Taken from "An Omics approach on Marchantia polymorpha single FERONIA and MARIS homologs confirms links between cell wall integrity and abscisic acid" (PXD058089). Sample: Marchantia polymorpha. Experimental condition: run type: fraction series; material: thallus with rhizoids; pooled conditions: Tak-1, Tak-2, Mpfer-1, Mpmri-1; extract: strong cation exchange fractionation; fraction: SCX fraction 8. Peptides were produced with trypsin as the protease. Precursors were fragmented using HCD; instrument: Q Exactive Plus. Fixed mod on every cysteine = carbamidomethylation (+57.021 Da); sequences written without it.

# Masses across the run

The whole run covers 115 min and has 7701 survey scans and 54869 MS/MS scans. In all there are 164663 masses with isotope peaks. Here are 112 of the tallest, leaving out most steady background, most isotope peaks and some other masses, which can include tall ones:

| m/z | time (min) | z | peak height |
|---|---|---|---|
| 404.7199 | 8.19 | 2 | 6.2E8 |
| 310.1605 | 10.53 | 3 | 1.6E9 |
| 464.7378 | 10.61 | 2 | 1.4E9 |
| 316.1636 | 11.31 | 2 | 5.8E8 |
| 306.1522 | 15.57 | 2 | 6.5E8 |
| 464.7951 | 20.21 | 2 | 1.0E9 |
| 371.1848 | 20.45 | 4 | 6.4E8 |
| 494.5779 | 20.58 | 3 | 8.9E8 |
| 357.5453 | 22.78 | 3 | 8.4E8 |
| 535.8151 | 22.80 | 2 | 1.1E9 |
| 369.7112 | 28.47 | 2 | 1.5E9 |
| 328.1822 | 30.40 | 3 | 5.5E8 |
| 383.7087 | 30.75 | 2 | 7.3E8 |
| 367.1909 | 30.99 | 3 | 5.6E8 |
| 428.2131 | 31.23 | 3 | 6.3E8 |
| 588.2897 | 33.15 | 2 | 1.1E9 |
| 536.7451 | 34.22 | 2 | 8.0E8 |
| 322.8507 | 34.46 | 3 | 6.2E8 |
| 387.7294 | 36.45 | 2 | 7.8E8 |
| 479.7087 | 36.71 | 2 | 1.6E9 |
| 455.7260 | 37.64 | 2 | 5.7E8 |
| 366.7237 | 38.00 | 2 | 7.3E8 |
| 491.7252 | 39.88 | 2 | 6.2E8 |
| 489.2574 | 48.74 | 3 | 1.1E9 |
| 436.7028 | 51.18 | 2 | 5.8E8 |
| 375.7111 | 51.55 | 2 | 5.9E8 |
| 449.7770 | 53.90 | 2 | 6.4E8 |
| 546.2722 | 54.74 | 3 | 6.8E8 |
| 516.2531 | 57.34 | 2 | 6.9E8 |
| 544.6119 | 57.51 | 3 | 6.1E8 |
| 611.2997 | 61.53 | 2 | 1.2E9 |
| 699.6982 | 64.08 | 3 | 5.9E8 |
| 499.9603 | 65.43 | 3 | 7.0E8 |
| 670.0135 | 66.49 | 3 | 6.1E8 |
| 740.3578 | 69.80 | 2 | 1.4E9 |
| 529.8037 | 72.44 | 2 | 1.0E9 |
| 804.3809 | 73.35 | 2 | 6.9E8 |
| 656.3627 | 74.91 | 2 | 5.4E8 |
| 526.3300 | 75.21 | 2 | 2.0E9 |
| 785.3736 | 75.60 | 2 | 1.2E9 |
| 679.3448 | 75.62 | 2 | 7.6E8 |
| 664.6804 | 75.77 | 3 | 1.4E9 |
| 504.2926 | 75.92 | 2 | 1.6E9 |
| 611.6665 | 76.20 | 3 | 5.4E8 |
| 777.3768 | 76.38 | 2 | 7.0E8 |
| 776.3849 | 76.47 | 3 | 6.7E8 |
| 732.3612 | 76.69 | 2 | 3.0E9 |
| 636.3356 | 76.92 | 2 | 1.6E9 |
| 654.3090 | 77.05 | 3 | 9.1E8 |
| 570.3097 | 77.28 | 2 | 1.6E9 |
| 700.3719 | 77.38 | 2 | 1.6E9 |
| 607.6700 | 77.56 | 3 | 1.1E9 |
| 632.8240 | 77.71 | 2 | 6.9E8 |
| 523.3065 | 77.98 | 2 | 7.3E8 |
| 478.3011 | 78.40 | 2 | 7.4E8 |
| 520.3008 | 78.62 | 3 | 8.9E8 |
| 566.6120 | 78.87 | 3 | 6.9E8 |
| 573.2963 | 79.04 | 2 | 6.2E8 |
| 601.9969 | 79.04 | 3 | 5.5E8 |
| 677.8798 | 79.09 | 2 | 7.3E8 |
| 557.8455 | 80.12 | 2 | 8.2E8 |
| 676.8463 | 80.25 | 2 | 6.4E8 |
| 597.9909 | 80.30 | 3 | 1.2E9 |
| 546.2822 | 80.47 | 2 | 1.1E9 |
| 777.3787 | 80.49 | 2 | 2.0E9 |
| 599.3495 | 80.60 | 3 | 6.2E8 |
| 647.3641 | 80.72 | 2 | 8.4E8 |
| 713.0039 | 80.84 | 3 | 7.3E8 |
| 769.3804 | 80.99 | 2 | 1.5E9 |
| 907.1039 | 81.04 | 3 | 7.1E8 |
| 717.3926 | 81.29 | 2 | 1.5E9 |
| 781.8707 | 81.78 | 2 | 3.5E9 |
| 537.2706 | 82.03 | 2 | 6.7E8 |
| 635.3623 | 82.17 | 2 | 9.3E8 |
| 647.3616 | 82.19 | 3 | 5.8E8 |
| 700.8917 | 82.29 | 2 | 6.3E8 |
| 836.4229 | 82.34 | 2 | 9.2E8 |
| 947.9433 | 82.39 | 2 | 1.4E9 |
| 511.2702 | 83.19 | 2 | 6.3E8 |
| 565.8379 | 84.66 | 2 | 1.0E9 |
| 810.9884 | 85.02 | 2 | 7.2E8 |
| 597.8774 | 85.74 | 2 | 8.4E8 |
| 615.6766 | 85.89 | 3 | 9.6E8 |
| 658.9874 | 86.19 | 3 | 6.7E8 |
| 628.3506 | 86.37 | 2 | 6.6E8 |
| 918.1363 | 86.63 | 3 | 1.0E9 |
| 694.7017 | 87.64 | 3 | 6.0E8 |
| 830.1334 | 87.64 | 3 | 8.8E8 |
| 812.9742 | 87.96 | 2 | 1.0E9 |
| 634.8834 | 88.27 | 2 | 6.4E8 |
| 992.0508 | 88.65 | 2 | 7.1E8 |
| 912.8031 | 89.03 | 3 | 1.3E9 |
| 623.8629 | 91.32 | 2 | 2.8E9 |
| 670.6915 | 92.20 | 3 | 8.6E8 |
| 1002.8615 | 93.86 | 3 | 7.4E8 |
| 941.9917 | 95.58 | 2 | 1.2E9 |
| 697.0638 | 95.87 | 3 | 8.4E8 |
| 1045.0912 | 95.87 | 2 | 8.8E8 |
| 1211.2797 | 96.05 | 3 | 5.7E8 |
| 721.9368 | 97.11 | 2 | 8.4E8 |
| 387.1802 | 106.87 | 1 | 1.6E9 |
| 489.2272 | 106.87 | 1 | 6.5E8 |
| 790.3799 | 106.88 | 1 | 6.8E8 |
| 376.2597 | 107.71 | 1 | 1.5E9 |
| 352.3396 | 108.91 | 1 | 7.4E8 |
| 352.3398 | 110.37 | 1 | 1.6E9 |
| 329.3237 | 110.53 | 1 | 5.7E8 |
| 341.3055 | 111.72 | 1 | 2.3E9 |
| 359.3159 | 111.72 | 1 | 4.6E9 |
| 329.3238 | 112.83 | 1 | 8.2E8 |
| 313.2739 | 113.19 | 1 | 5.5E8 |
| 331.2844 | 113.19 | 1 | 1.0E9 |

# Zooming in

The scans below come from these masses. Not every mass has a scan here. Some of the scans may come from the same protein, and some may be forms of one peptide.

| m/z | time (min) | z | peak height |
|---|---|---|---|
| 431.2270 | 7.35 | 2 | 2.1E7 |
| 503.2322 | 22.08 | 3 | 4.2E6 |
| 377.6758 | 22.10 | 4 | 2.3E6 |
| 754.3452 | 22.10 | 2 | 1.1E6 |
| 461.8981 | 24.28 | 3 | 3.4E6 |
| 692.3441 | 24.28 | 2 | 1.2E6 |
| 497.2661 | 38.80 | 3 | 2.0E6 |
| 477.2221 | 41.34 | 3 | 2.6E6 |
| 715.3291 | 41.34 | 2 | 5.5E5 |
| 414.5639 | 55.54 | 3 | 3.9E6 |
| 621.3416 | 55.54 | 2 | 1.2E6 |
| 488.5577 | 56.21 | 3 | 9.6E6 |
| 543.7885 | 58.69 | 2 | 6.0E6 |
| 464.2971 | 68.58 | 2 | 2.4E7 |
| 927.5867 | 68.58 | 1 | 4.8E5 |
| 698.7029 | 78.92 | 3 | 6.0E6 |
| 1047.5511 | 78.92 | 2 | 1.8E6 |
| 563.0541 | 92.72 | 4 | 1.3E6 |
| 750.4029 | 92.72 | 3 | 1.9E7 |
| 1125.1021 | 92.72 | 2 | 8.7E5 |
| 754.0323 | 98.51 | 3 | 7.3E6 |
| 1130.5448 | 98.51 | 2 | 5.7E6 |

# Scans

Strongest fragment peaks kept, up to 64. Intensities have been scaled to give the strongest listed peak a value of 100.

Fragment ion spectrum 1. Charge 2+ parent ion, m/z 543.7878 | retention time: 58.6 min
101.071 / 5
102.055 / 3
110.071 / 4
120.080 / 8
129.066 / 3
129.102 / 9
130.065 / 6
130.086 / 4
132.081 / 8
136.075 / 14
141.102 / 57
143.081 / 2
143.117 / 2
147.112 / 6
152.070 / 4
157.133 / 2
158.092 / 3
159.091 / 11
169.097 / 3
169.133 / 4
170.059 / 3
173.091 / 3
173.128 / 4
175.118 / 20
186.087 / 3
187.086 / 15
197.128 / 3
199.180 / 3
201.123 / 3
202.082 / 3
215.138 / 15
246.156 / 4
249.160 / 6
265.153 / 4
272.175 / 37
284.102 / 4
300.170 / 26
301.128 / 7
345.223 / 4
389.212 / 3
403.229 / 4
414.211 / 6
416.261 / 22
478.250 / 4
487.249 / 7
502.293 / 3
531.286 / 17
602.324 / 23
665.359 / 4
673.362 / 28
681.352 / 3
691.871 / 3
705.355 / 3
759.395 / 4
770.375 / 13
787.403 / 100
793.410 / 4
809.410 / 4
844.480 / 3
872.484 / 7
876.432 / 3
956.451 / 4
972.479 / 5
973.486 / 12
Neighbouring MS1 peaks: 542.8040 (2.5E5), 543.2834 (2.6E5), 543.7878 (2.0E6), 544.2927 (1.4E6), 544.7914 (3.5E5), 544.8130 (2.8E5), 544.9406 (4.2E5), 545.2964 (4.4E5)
What each peak is:
143.081: internal AA
158.092: y1-NH3
159.091: imm. W
175.118: y1
186.087: internal NA
246.156: y2
272.175: a2
300.170: b2
301.128: internal WN
345.223: y3
414.211: b3
416.261: y4
487.249: y9(2+)
531.286: y5
602.324: y6
673.362: y7
770.375: y8-NH3
787.403: y8
956.451: y9-NH3
973.486: y9
Top hit: LWNAADAVAR (confidence 99%)

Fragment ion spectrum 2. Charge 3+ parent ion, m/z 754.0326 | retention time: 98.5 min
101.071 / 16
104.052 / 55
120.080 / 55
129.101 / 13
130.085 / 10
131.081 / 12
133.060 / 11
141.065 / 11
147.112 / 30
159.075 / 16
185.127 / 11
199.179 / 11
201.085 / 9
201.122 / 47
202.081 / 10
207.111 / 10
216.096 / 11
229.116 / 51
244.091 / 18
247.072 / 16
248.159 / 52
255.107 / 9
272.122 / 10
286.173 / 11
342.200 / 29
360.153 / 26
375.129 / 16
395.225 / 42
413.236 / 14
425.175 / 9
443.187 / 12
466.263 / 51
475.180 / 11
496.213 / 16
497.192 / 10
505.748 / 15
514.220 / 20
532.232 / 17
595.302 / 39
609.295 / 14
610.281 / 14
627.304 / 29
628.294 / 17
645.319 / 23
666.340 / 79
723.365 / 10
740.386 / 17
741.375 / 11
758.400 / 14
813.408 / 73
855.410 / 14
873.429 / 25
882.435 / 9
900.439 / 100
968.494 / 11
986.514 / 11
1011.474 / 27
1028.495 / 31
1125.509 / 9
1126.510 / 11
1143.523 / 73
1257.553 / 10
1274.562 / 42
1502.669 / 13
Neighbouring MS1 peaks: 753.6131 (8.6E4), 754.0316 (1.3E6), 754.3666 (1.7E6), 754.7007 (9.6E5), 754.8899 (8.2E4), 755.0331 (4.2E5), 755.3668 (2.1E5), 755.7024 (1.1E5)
What each peak is:
101.071: imm. Q
104.052: imm. M
120.080: imm. F
129.101: y1-H2O
130.085: y1-NH3
131.081: a2
141.065: b2-H2O
147.112: y1
159.075: b2
185.127: internal AL
201.085: internal AE
201.122: internal ID-CO
202.081: internal NS
216.096: internal TN
229.116: internal ID
244.091: internal DQ
247.072: internal MD
248.159: y2
255.107: b3-H2O
272.122: internal AEA
286.173: internal TAL
342.200: internal LID
360.153: internal DIM
375.129: internal MDQ
395.225: y3
413.236: internal ALID
443.187: b5-H2O
466.263: y4
475.180: internal DIMD
505.748: y9-H2O(2+)
514.220: b6-H2O
532.232: b6
595.302: y5
627.304: b7-H2O
628.294: b7-NH3
645.319: b7
666.340: y6
740.386: b8-H2O
741.375: b8-NH3
758.400: b8
813.408: y7
855.410: b9-H2O
873.429: b9
882.435: y8-H2O
900.439: y8
968.494: b10-H2O
986.514: b10
1011.474: y9-NH3
1028.495: y9
1125.509: y10-H2O
1126.510: y10-H2O 13C
1143.523: y10
1274.562: y11
1502.669: y13
Top hit: GTNSTALIDIMDQSFAEAFTK (confidence 99%)

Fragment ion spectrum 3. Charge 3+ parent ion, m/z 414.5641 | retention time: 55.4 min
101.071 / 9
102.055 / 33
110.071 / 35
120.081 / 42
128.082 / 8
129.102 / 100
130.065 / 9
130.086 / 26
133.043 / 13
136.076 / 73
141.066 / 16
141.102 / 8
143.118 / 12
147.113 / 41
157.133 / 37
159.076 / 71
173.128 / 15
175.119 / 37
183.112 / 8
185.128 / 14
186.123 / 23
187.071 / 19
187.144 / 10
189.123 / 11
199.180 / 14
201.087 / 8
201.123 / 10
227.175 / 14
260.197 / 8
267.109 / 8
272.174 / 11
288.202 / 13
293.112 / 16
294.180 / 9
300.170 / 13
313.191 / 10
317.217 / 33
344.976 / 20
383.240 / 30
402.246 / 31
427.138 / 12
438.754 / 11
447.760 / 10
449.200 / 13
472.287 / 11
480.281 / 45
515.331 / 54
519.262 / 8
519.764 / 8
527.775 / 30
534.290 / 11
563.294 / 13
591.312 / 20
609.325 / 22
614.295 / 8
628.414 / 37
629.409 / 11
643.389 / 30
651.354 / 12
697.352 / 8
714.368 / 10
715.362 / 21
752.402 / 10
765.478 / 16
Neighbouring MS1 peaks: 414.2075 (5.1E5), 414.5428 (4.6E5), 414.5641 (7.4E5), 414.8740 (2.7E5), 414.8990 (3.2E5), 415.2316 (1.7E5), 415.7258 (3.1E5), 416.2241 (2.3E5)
What each peak is:
102.055: imm. E
129.102: y1-H2O
130.086: y1-NH3
136.076: imm. Y
147.113: y1
260.197: y2
317.217: y3
449.200: internal VEYG
480.281: y4
534.290: b4
591.312: y5-H2O
609.325: y5
Top hit: LKYEVEYGLK (confidence 98%)

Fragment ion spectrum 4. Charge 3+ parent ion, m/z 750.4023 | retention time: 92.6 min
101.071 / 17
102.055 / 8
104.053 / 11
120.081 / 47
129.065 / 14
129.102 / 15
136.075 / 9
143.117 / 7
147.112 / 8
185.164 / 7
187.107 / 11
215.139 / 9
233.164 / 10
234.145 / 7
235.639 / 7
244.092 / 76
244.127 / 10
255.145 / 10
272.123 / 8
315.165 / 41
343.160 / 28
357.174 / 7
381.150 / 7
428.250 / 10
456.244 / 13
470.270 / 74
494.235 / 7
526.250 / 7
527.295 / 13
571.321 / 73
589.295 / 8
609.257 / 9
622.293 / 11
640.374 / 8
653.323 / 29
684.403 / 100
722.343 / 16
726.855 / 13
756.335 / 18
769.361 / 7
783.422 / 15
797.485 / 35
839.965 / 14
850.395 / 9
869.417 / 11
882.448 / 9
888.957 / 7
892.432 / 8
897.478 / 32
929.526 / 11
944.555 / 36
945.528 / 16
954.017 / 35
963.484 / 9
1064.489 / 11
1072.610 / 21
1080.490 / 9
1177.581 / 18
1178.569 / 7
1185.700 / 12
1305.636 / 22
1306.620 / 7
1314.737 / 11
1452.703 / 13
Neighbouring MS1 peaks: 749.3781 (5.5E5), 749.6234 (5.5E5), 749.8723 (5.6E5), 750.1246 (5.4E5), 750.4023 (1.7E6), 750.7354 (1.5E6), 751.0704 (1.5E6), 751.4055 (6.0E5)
What each peak is:
101.071: a2
102.055: imm. E
120.081: imm. F
129.065: b2
215.139: internal LT
235.639: y4(2+)
244.092: b3
255.145: y2-NH3
272.123: internal GDV
315.165: a4
343.160: b4
381.150: internal GGHE
428.250: a5
456.244: b5
470.270: y4
571.321: y5
589.295: b12(2+)
653.323: b13(2+)
684.403: y6
726.855: b14(2+)
783.422: y14(2+)
797.485: y7
839.965: y15(2+)
888.957: y16-NH3(2+)
897.478: y16(2+)
944.555: y8
954.017: y17(2+)
1064.489: b11
1072.610: y9
1177.581: b12
1185.700: y10
1305.636: b13
1314.737: y11
1452.703: b14
Top hit: AGDVLDLGGHELQFILTPTPR (confidence 99%)

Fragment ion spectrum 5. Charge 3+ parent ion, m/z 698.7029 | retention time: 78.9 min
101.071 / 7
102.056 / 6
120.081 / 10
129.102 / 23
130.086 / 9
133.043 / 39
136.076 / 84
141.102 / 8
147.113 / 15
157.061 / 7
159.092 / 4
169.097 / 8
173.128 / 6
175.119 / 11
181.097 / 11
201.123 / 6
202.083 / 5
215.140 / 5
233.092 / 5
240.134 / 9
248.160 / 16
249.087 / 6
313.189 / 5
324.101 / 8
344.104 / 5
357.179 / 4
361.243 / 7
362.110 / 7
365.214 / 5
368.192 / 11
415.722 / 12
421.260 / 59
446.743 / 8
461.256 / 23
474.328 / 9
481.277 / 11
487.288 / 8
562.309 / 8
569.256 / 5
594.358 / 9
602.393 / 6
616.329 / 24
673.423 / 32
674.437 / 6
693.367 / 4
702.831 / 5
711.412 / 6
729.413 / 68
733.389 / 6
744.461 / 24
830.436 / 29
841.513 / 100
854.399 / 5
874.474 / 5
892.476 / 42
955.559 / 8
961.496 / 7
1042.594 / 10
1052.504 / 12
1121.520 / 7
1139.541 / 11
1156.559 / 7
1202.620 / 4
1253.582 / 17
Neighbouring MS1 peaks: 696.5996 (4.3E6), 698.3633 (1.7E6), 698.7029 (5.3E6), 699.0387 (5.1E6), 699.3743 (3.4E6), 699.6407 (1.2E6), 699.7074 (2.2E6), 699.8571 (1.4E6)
What each peak is:
101.071: imm. Q
102.056: imm. E
129.102: y1-H2O
130.086: y1-NH3
133.043: imm. C(cam)
136.076: imm. Y
147.113: y1
169.097: b2-NH3
173.128: internal SI-CO
201.123: internal SI
202.083: internal SN
215.140: internal LT
240.134: internal PAA
248.160: y2
313.189: internal AQL
324.101: internal YC
344.104: internal CSN-H2O
357.179: b4-NH3
361.243: y3
362.110: internal CSN
365.214: b7(2+)
368.192: internal PAAQ
421.260: y8(2+)
446.743: b8(2+)
474.328: y4
481.277: internal PAAQL
487.288: b5
594.358: internal PAAQLL
616.329: b6
673.423: y6
702.831: b13-NH3(2+)
729.413: b7
744.461: y7
841.513: y8
874.474: b8-H2O
892.476: b8
955.559: y9
1042.594: y10
1052.504: b9
1121.520: b10-H2O
1139.541: b10
1202.620: y11
1253.582: b11
Top hit: KGTSIEIYCSNPAAQLLTK (confidence 99%)

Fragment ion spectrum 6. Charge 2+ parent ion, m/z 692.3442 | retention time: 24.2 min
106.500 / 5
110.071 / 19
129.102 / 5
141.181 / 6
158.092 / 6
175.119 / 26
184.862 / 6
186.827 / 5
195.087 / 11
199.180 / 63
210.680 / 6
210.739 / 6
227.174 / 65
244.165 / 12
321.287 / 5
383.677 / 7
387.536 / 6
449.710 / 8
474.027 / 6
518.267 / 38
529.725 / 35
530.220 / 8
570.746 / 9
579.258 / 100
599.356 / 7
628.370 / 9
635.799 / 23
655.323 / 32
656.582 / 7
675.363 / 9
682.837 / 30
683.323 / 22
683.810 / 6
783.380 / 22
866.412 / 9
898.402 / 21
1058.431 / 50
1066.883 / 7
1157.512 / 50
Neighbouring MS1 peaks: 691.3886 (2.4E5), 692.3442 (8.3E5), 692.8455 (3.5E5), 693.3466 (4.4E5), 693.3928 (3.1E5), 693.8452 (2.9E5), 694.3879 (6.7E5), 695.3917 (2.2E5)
What each peak is:
110.071: imm. H
158.092: y1-NH3
175.119: y1
195.087: internal HG
199.180: a2
227.174: b2
383.677: y7-NH3(2+)
449.710: y8(2+)
518.267: y5
529.725: y9(2+)
570.746: y10-NH3(2+)
579.258: y10(2+)
635.799: y11(2+)
655.323: y6
783.380: y7
866.412: b7
898.402: y8
1058.431: y9
1157.512: y10
Top hit: LIVCDQHGSQAR (confidence 99%)

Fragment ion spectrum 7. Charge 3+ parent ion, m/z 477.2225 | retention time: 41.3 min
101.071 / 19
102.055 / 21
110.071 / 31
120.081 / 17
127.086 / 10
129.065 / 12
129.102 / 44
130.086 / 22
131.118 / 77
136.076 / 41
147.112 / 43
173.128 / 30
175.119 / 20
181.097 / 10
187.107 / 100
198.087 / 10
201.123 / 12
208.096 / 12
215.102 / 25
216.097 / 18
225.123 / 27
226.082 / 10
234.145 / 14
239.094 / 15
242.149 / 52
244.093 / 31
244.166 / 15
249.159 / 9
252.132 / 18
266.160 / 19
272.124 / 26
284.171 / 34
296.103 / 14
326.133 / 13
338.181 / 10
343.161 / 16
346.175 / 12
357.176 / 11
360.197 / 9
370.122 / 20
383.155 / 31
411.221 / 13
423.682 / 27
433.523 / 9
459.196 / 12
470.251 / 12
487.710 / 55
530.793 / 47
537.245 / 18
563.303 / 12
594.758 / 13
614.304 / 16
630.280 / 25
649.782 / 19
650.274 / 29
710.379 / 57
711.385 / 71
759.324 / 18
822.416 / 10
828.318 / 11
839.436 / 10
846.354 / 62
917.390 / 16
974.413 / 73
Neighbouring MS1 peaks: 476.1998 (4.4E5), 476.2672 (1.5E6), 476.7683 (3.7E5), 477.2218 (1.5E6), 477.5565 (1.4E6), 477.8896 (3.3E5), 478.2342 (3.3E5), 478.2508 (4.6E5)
What each peak is:
101.071: imm. Q
102.055: imm. E
110.071: imm. H
129.102: y1-H2O
130.086: y1-NH3
147.112: y1
198.087: internal GAS-H2O
216.097: internal GAS
225.123: b2-NH3
242.149: b2
266.160: y2-H2O
272.124: internal DVG
284.171: y2
343.161: internal QDV
357.176: b3
423.682: y6(2+)
459.196: y7(2+)
470.251: y3
487.710: y8(2+)
537.245: y9(2+)
594.758: y10(2+)
630.280: y4
649.782: y11-H2O(2+)
650.274: y11-NH3(2+)
759.324: y5
846.354: y6
917.390: y7
974.413: y8
Top hit: LQDVGASECWHK (confidence 99%)

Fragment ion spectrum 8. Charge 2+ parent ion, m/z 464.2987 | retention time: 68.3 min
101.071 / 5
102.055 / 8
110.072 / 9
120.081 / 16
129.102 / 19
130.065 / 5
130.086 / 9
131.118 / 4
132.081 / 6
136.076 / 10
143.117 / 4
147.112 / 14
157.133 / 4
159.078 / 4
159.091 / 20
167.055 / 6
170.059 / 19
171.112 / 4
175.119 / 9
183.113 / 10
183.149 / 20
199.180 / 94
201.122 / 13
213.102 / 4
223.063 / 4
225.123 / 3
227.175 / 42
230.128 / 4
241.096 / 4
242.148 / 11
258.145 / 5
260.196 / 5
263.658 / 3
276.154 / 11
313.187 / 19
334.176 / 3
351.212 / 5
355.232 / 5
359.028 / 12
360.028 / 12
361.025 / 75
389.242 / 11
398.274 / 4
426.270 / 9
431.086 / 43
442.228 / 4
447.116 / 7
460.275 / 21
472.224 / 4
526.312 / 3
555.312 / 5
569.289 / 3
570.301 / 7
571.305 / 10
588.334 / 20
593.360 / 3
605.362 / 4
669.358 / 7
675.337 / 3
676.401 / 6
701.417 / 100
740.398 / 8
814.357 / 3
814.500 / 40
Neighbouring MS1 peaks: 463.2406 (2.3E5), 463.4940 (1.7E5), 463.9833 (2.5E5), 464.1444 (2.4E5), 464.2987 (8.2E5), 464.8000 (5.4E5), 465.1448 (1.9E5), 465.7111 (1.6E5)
What each peak is:
101.071: imm. Q
102.055: imm. E
129.102: y1-H2O
130.086: y1-NH3
147.112: y1
199.180: a2
227.175: b2
242.148: internal LQ
258.145: y2-H2O
276.154: y2
313.187: internal LQA
351.212: y6(2+)
355.232: internal LLQ
389.242: y3
426.270: internal LLQA
442.228: internal QALE
460.275: y4
571.305: y5-NH3
588.334: y5
701.417: y6
814.500: y7
Top hit: ILLQALEK (confidence 99%)

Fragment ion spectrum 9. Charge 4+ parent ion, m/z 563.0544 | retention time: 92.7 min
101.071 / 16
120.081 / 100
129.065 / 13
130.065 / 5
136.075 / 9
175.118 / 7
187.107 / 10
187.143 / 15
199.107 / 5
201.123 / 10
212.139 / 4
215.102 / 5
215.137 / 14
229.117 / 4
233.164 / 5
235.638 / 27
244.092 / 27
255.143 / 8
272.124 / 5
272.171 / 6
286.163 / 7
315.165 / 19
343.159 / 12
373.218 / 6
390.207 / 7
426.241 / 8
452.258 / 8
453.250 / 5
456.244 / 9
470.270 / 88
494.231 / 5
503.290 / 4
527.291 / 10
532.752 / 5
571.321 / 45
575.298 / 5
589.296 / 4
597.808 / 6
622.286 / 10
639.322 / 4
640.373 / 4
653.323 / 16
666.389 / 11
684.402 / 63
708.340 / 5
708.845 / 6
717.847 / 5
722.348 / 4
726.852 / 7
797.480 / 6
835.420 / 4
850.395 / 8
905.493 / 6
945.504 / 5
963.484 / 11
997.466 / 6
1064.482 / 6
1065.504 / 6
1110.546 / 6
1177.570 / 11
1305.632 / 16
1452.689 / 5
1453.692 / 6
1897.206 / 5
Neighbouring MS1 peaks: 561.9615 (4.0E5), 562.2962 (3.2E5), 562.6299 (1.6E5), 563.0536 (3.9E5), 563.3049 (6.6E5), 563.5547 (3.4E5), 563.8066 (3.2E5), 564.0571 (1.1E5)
Same neutral mass as scan 4, at another charge and at about the same time. The peaks in common include that scan's b13(2+), b14, b14(2+), y4, y4(2+), y5, y6 and y7.
What each peak is:
101.071: a2
120.081: imm. F
129.065: b2
175.118: y1
187.107: internal DV-CO
187.143: internal LT-CO
199.107: internal TP
201.123: internal LD-CO
215.102: internal DV
215.137: internal LT
229.117: internal LD
235.638: y4(2+)
244.092: b3
255.143: y2-NH3
272.124: internal GDV
272.171: y2
286.163: y5(2+)
315.165: a4
343.159: b4
373.218: y3
452.258: y4-H2O
453.250: y4-NH3
456.244: b5
470.270: y4
532.752: b11(2+)
571.321: y5
589.296: b12(2+)
653.323: b13(2+)
666.389: y6-H2O
684.402: y6
717.847: b14-H2O(2+)
726.852: b14(2+)
797.480: y7
945.504: y17-NH3(2+)
1064.482: b11
1177.570: b12
1305.632: b13
1452.689: b14
1453.692: b14 13C
Top hit: AGDVLDLGGHELQFILTPTPR (confidence 99%)

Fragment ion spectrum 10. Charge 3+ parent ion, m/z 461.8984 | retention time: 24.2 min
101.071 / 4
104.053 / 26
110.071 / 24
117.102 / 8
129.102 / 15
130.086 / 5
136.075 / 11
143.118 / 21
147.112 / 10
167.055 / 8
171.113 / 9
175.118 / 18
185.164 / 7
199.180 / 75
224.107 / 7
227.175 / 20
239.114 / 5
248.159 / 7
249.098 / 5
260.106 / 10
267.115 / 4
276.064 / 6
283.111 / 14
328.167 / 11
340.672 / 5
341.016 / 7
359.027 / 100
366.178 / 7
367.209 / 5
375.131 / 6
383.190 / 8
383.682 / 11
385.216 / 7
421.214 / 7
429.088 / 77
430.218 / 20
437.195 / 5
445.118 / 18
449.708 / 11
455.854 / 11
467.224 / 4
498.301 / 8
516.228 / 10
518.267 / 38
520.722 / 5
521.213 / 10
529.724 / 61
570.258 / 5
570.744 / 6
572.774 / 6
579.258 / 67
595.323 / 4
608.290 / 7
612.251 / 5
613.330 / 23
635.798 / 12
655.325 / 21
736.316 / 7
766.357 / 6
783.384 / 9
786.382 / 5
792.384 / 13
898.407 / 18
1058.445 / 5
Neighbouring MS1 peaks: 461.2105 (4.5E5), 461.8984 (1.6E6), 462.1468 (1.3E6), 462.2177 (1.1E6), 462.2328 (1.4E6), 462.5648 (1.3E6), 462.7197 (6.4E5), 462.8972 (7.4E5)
Same neutral mass as scan 6, in a different charge state and at about the same time. The peaks in common include that scan's y6, y7, y8, y8(2+), y9, y9(2+), y10(2+) and y11(2+).
What each peak is:
101.071: imm. Q
110.071: imm. H
175.118: y1
199.180: a2
227.175: b2
260.106: internal VC
276.064: internal CD
328.167: y6(2+)
375.131: internal VCD
383.190: y7-H2O(2+)
383.682: y7-NH3(2+)
449.708: y8(2+)
518.267: y5
520.722: y9-H2O(2+)
521.213: y9-NH3(2+)
529.724: y9(2+)
570.258: y10-H2O(2+)
570.744: y10-NH3(2+)
579.258: y10(2+)
635.798: y11(2+)
655.325: y6
766.357: y7-NH3
783.384: y7
898.407: y8
1058.445: y9
Top hit: LIVCDQHGSQAR (confidence 99%)

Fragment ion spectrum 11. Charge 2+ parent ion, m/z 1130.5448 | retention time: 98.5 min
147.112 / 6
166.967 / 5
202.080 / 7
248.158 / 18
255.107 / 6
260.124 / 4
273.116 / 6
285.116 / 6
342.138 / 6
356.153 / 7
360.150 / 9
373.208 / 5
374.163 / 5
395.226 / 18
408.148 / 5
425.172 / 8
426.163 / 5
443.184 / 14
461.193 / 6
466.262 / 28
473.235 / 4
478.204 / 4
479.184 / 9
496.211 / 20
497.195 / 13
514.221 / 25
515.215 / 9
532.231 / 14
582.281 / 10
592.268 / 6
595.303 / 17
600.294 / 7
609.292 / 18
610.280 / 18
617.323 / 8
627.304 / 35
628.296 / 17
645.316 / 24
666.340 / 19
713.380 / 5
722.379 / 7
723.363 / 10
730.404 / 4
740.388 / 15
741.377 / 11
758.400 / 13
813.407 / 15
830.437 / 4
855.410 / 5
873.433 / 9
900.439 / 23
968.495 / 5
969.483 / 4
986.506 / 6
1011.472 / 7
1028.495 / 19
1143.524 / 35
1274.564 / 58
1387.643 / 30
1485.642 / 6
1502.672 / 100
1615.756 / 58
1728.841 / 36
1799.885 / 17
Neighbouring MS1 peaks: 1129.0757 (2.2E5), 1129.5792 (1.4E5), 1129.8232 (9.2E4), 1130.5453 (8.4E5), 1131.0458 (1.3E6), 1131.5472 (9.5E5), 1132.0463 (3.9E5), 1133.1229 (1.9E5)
The same neutral mass as scan 2, in a different charge state and at about the same time. Shared peaks include that scan's y5, y6, y7, y8, y9, y10, y11 and y13.
What each peak is:
147.112: y1
202.080: internal NS
248.158: y2
255.107: b3-H2O
260.124: internal STA
273.116: b3
342.138: b4-H2O
360.150: b4
373.208: internal STAL
374.163: internal NSTA
395.226: y3
443.184: b5-H2O
461.193: b5
466.262: y4
473.235: internal IDIM
514.221: b6-H2O
532.231: b6
595.303: y5
617.323: a7
627.304: b7-H2O
645.316: b7
666.340: y6
730.404: a8
740.388: b8-H2O
741.377: b8-NH3
758.400: b8
813.407: y7
855.410: b9-H2O
900.439: y8
968.495: b10-H2O
969.483: b10-NH3
986.506: b10
1011.472: y9-NH3
1028.495: y9
1143.524: y10
1274.564: y11
1387.643: y12
1485.642: y13-NH3
1502.672: y13
1615.756: y14
1728.841: y15
1799.885: y16
Top hit: GTNSTALIDIMDQSFAEAFTK (confidence 99%)

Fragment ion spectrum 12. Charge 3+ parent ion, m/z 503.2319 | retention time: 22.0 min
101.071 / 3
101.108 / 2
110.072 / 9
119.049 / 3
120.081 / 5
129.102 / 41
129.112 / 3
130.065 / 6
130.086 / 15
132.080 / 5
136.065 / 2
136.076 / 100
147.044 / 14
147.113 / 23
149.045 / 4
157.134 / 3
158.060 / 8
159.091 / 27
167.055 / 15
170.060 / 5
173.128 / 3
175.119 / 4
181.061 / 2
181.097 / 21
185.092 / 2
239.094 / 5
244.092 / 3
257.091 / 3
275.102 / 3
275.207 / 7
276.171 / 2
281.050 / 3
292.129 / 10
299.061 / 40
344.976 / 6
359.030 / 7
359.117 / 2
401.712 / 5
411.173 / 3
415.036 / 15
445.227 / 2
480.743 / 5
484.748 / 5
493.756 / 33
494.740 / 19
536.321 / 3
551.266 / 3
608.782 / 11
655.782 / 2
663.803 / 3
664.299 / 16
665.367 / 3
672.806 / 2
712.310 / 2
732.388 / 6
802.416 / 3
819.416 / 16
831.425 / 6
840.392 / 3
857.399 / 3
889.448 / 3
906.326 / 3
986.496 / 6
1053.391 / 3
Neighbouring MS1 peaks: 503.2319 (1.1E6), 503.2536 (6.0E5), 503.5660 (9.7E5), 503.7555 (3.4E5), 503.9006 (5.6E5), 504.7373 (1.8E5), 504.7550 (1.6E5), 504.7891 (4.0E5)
What each peak is:
101.071: imm. Q
101.108: imm. K
110.072: imm. H
120.081: imm. F
129.102: y1-H2O
130.086: y1-NH3
136.076: imm. Y
147.113: y1
185.092: internal PS
244.092: internal QD
275.102: b2-NH3
275.207: y2
276.171: internal FK
292.129: b2
359.117: internal QDD
401.712: y6(2+)
445.227: y7(2+)
484.748: y8-H2O(2+)
493.756: y8(2+)
536.321: y4
551.266: y9(2+)
608.782: y10(2+)
663.803: y11-H2O(2+)
664.299: y11-NH3(2+)
665.367: y5
672.806: y11(2+)
802.416: y6
889.448: y7
986.496: y8
Top hit: YQDDPSHENFKK (confidence 99%)

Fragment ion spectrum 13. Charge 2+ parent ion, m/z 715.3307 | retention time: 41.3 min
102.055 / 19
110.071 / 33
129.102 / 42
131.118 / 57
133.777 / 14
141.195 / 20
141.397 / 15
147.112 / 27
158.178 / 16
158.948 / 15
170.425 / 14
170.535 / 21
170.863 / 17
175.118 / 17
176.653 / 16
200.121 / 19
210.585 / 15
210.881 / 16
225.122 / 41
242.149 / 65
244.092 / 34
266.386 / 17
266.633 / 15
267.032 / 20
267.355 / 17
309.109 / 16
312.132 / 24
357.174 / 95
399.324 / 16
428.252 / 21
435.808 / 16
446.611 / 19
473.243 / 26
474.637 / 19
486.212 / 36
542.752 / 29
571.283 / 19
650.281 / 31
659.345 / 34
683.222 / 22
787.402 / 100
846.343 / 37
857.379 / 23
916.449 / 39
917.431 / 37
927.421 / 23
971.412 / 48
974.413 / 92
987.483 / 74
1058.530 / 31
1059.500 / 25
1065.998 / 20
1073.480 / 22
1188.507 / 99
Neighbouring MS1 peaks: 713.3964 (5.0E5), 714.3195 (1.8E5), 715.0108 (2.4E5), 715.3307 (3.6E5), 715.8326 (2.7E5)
Same neutral mass as scan 7, in a different charge state and at about the same time. Shared peaks include scan 7's b2, b3, y1, y6 and y8.
What each peak is:
102.055: imm. E
110.071: imm. H
129.102: y1-H2O
147.112: y1
225.122: b2-NH3
242.149: b2
357.174: b3
650.281: y11-NH3(2+)
846.343: y6
974.413: y8
1073.480: y9
1188.507: y10
Top hit: LQDVGASECWHK (confidence 90%)
Another precursor seems to contribute: SSHLSSSNGNLAAEGASVNSPR (3+, m/z 714.68): y1 175.118, y4 473.243, y6 659.345, y8 787.402, y9 916.449, b10 971.412, y10 987.483

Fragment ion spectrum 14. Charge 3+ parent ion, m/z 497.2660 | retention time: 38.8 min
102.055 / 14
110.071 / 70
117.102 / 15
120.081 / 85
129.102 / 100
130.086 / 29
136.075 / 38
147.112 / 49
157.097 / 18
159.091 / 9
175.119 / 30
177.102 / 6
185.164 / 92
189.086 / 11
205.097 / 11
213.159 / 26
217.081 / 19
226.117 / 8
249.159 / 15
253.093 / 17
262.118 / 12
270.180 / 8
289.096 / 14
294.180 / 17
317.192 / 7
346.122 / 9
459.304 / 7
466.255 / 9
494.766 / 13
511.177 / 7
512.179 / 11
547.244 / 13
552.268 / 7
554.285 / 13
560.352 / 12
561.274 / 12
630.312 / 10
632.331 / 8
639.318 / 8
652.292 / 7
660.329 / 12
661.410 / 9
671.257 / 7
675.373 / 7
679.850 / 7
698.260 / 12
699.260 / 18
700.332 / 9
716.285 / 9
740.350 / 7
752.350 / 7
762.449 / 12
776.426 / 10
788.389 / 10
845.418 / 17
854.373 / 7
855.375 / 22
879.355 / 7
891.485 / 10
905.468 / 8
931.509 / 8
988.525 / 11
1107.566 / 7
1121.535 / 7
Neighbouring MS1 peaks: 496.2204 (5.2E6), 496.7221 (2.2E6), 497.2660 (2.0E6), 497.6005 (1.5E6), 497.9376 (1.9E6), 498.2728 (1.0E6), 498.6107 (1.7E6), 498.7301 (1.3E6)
What each peak is:
129.102: y1-H2O
130.086: y1-NH3
147.112: y1
466.255: y8(2+)
494.766: y9(2+)
931.509: y8
988.525: y9
Top hit: VCGAIGPCATLNKK via the M+1 peak (confidence 40%)

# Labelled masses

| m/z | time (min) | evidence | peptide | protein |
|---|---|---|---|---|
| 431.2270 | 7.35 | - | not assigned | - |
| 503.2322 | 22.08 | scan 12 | YQDDPSHENFKK | Protein transport protein SEC23 (A0A176WLJ7) |
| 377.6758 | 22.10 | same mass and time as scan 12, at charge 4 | YQDDPSHENFKK | Protein transport protein SEC23 (A0A176WLJ7) |
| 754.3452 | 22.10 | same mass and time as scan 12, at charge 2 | YQDDPSHENFKK | Protein transport protein SEC23 (A0A176WLJ7) |
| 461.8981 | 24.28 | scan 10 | LIVCDQHGSQAR | Protein transport protein SEC23 (A0A176WLJ7) |
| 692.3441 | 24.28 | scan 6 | LIVCDQHGSQAR | Protein transport protein SEC23 (A0A176WLJ7) |
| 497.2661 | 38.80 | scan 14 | VCGAIGPCATLNKK via the M+1 peak (only a guess) | Protein transport protein SEC23 (A0A176WLJ7), if the peptide is right |
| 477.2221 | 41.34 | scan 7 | LQDVGASECWHK | DUF6817 domain-containing protein (A0A176VJI5) |
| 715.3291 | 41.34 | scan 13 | LQDVGASECWHK | DUF6817 domain-containing protein (A0A176VJI5) |
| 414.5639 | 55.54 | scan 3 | LKYEVEYGLK | Flavodoxin-like domain-containing protein (A0A176VWM7) |
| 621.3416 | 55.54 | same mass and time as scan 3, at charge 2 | LKYEVEYGLK | Flavodoxin-like domain-containing protein (A0A176VWM7) |
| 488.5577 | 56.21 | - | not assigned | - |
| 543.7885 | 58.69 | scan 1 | LWNAADAVAR | DUF6817 domain-containing protein (A0A176VJI5) |
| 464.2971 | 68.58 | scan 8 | ILLQALEK | Flavodoxin-like domain-containing protein (A0A176VWM7) |
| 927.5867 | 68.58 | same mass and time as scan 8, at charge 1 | ILLQALEK | Flavodoxin-like domain-containing protein (A0A176VWM7) |
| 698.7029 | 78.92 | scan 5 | KGTSIEIYCSNPAAQLLTK | Flavodoxin-like domain-containing protein (A0A176VWM7) |
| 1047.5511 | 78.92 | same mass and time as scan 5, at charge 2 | KGTSIEIYCSNPAAQLLTK | Flavodoxin-like domain-containing protein (A0A176VWM7) |
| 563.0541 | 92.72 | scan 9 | AGDVLDLGGHELQFILTPTPR | Flavodoxin-like domain-containing protein (A0A176VWM7) |
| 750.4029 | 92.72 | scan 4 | AGDVLDLGGHELQFILTPTPR | Flavodoxin-like domain-containing protein (A0A176VWM7) |
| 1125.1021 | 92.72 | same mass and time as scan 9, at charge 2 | AGDVLDLGGHELQFILTPTPR | Flavodoxin-like domain-containing protein (A0A176VWM7) |
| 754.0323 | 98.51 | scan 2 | GTNSTALIDIMDQSFAEAFTK | Flavodoxin-like domain-containing protein (A0A176VWM7) |
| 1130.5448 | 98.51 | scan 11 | GTNSTALIDIMDQSFAEAFTK | Flavodoxin-like domain-containing protein (A0A176VWM7) |

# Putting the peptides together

- Scans 1, 7 and 13: 2 peptides of DUF6817 domain-containing protein (AXG93_1520s1090, A0A176VJI5). These scans cover residues 47-58 and 75-84 of its 486 residues.
- Scans 2, 3, 4, 5, 8, 9 and 11: 5 peptides of Flavodoxin-like domain-containing protein (AXG93_1052s1090, A0A176VWM7). These scans cover residues 137-146, 158-178, 207-233 and 251-271 of its 762 residues.
- Scans 6, 10 and 12: 2 peptides of Protein transport protein SEC23 (AXG93_2884s1070, A0A176WLJ7). These scans cover residues 690-701 and 723-734 of its 779 residues. Scan 14 may belong here too.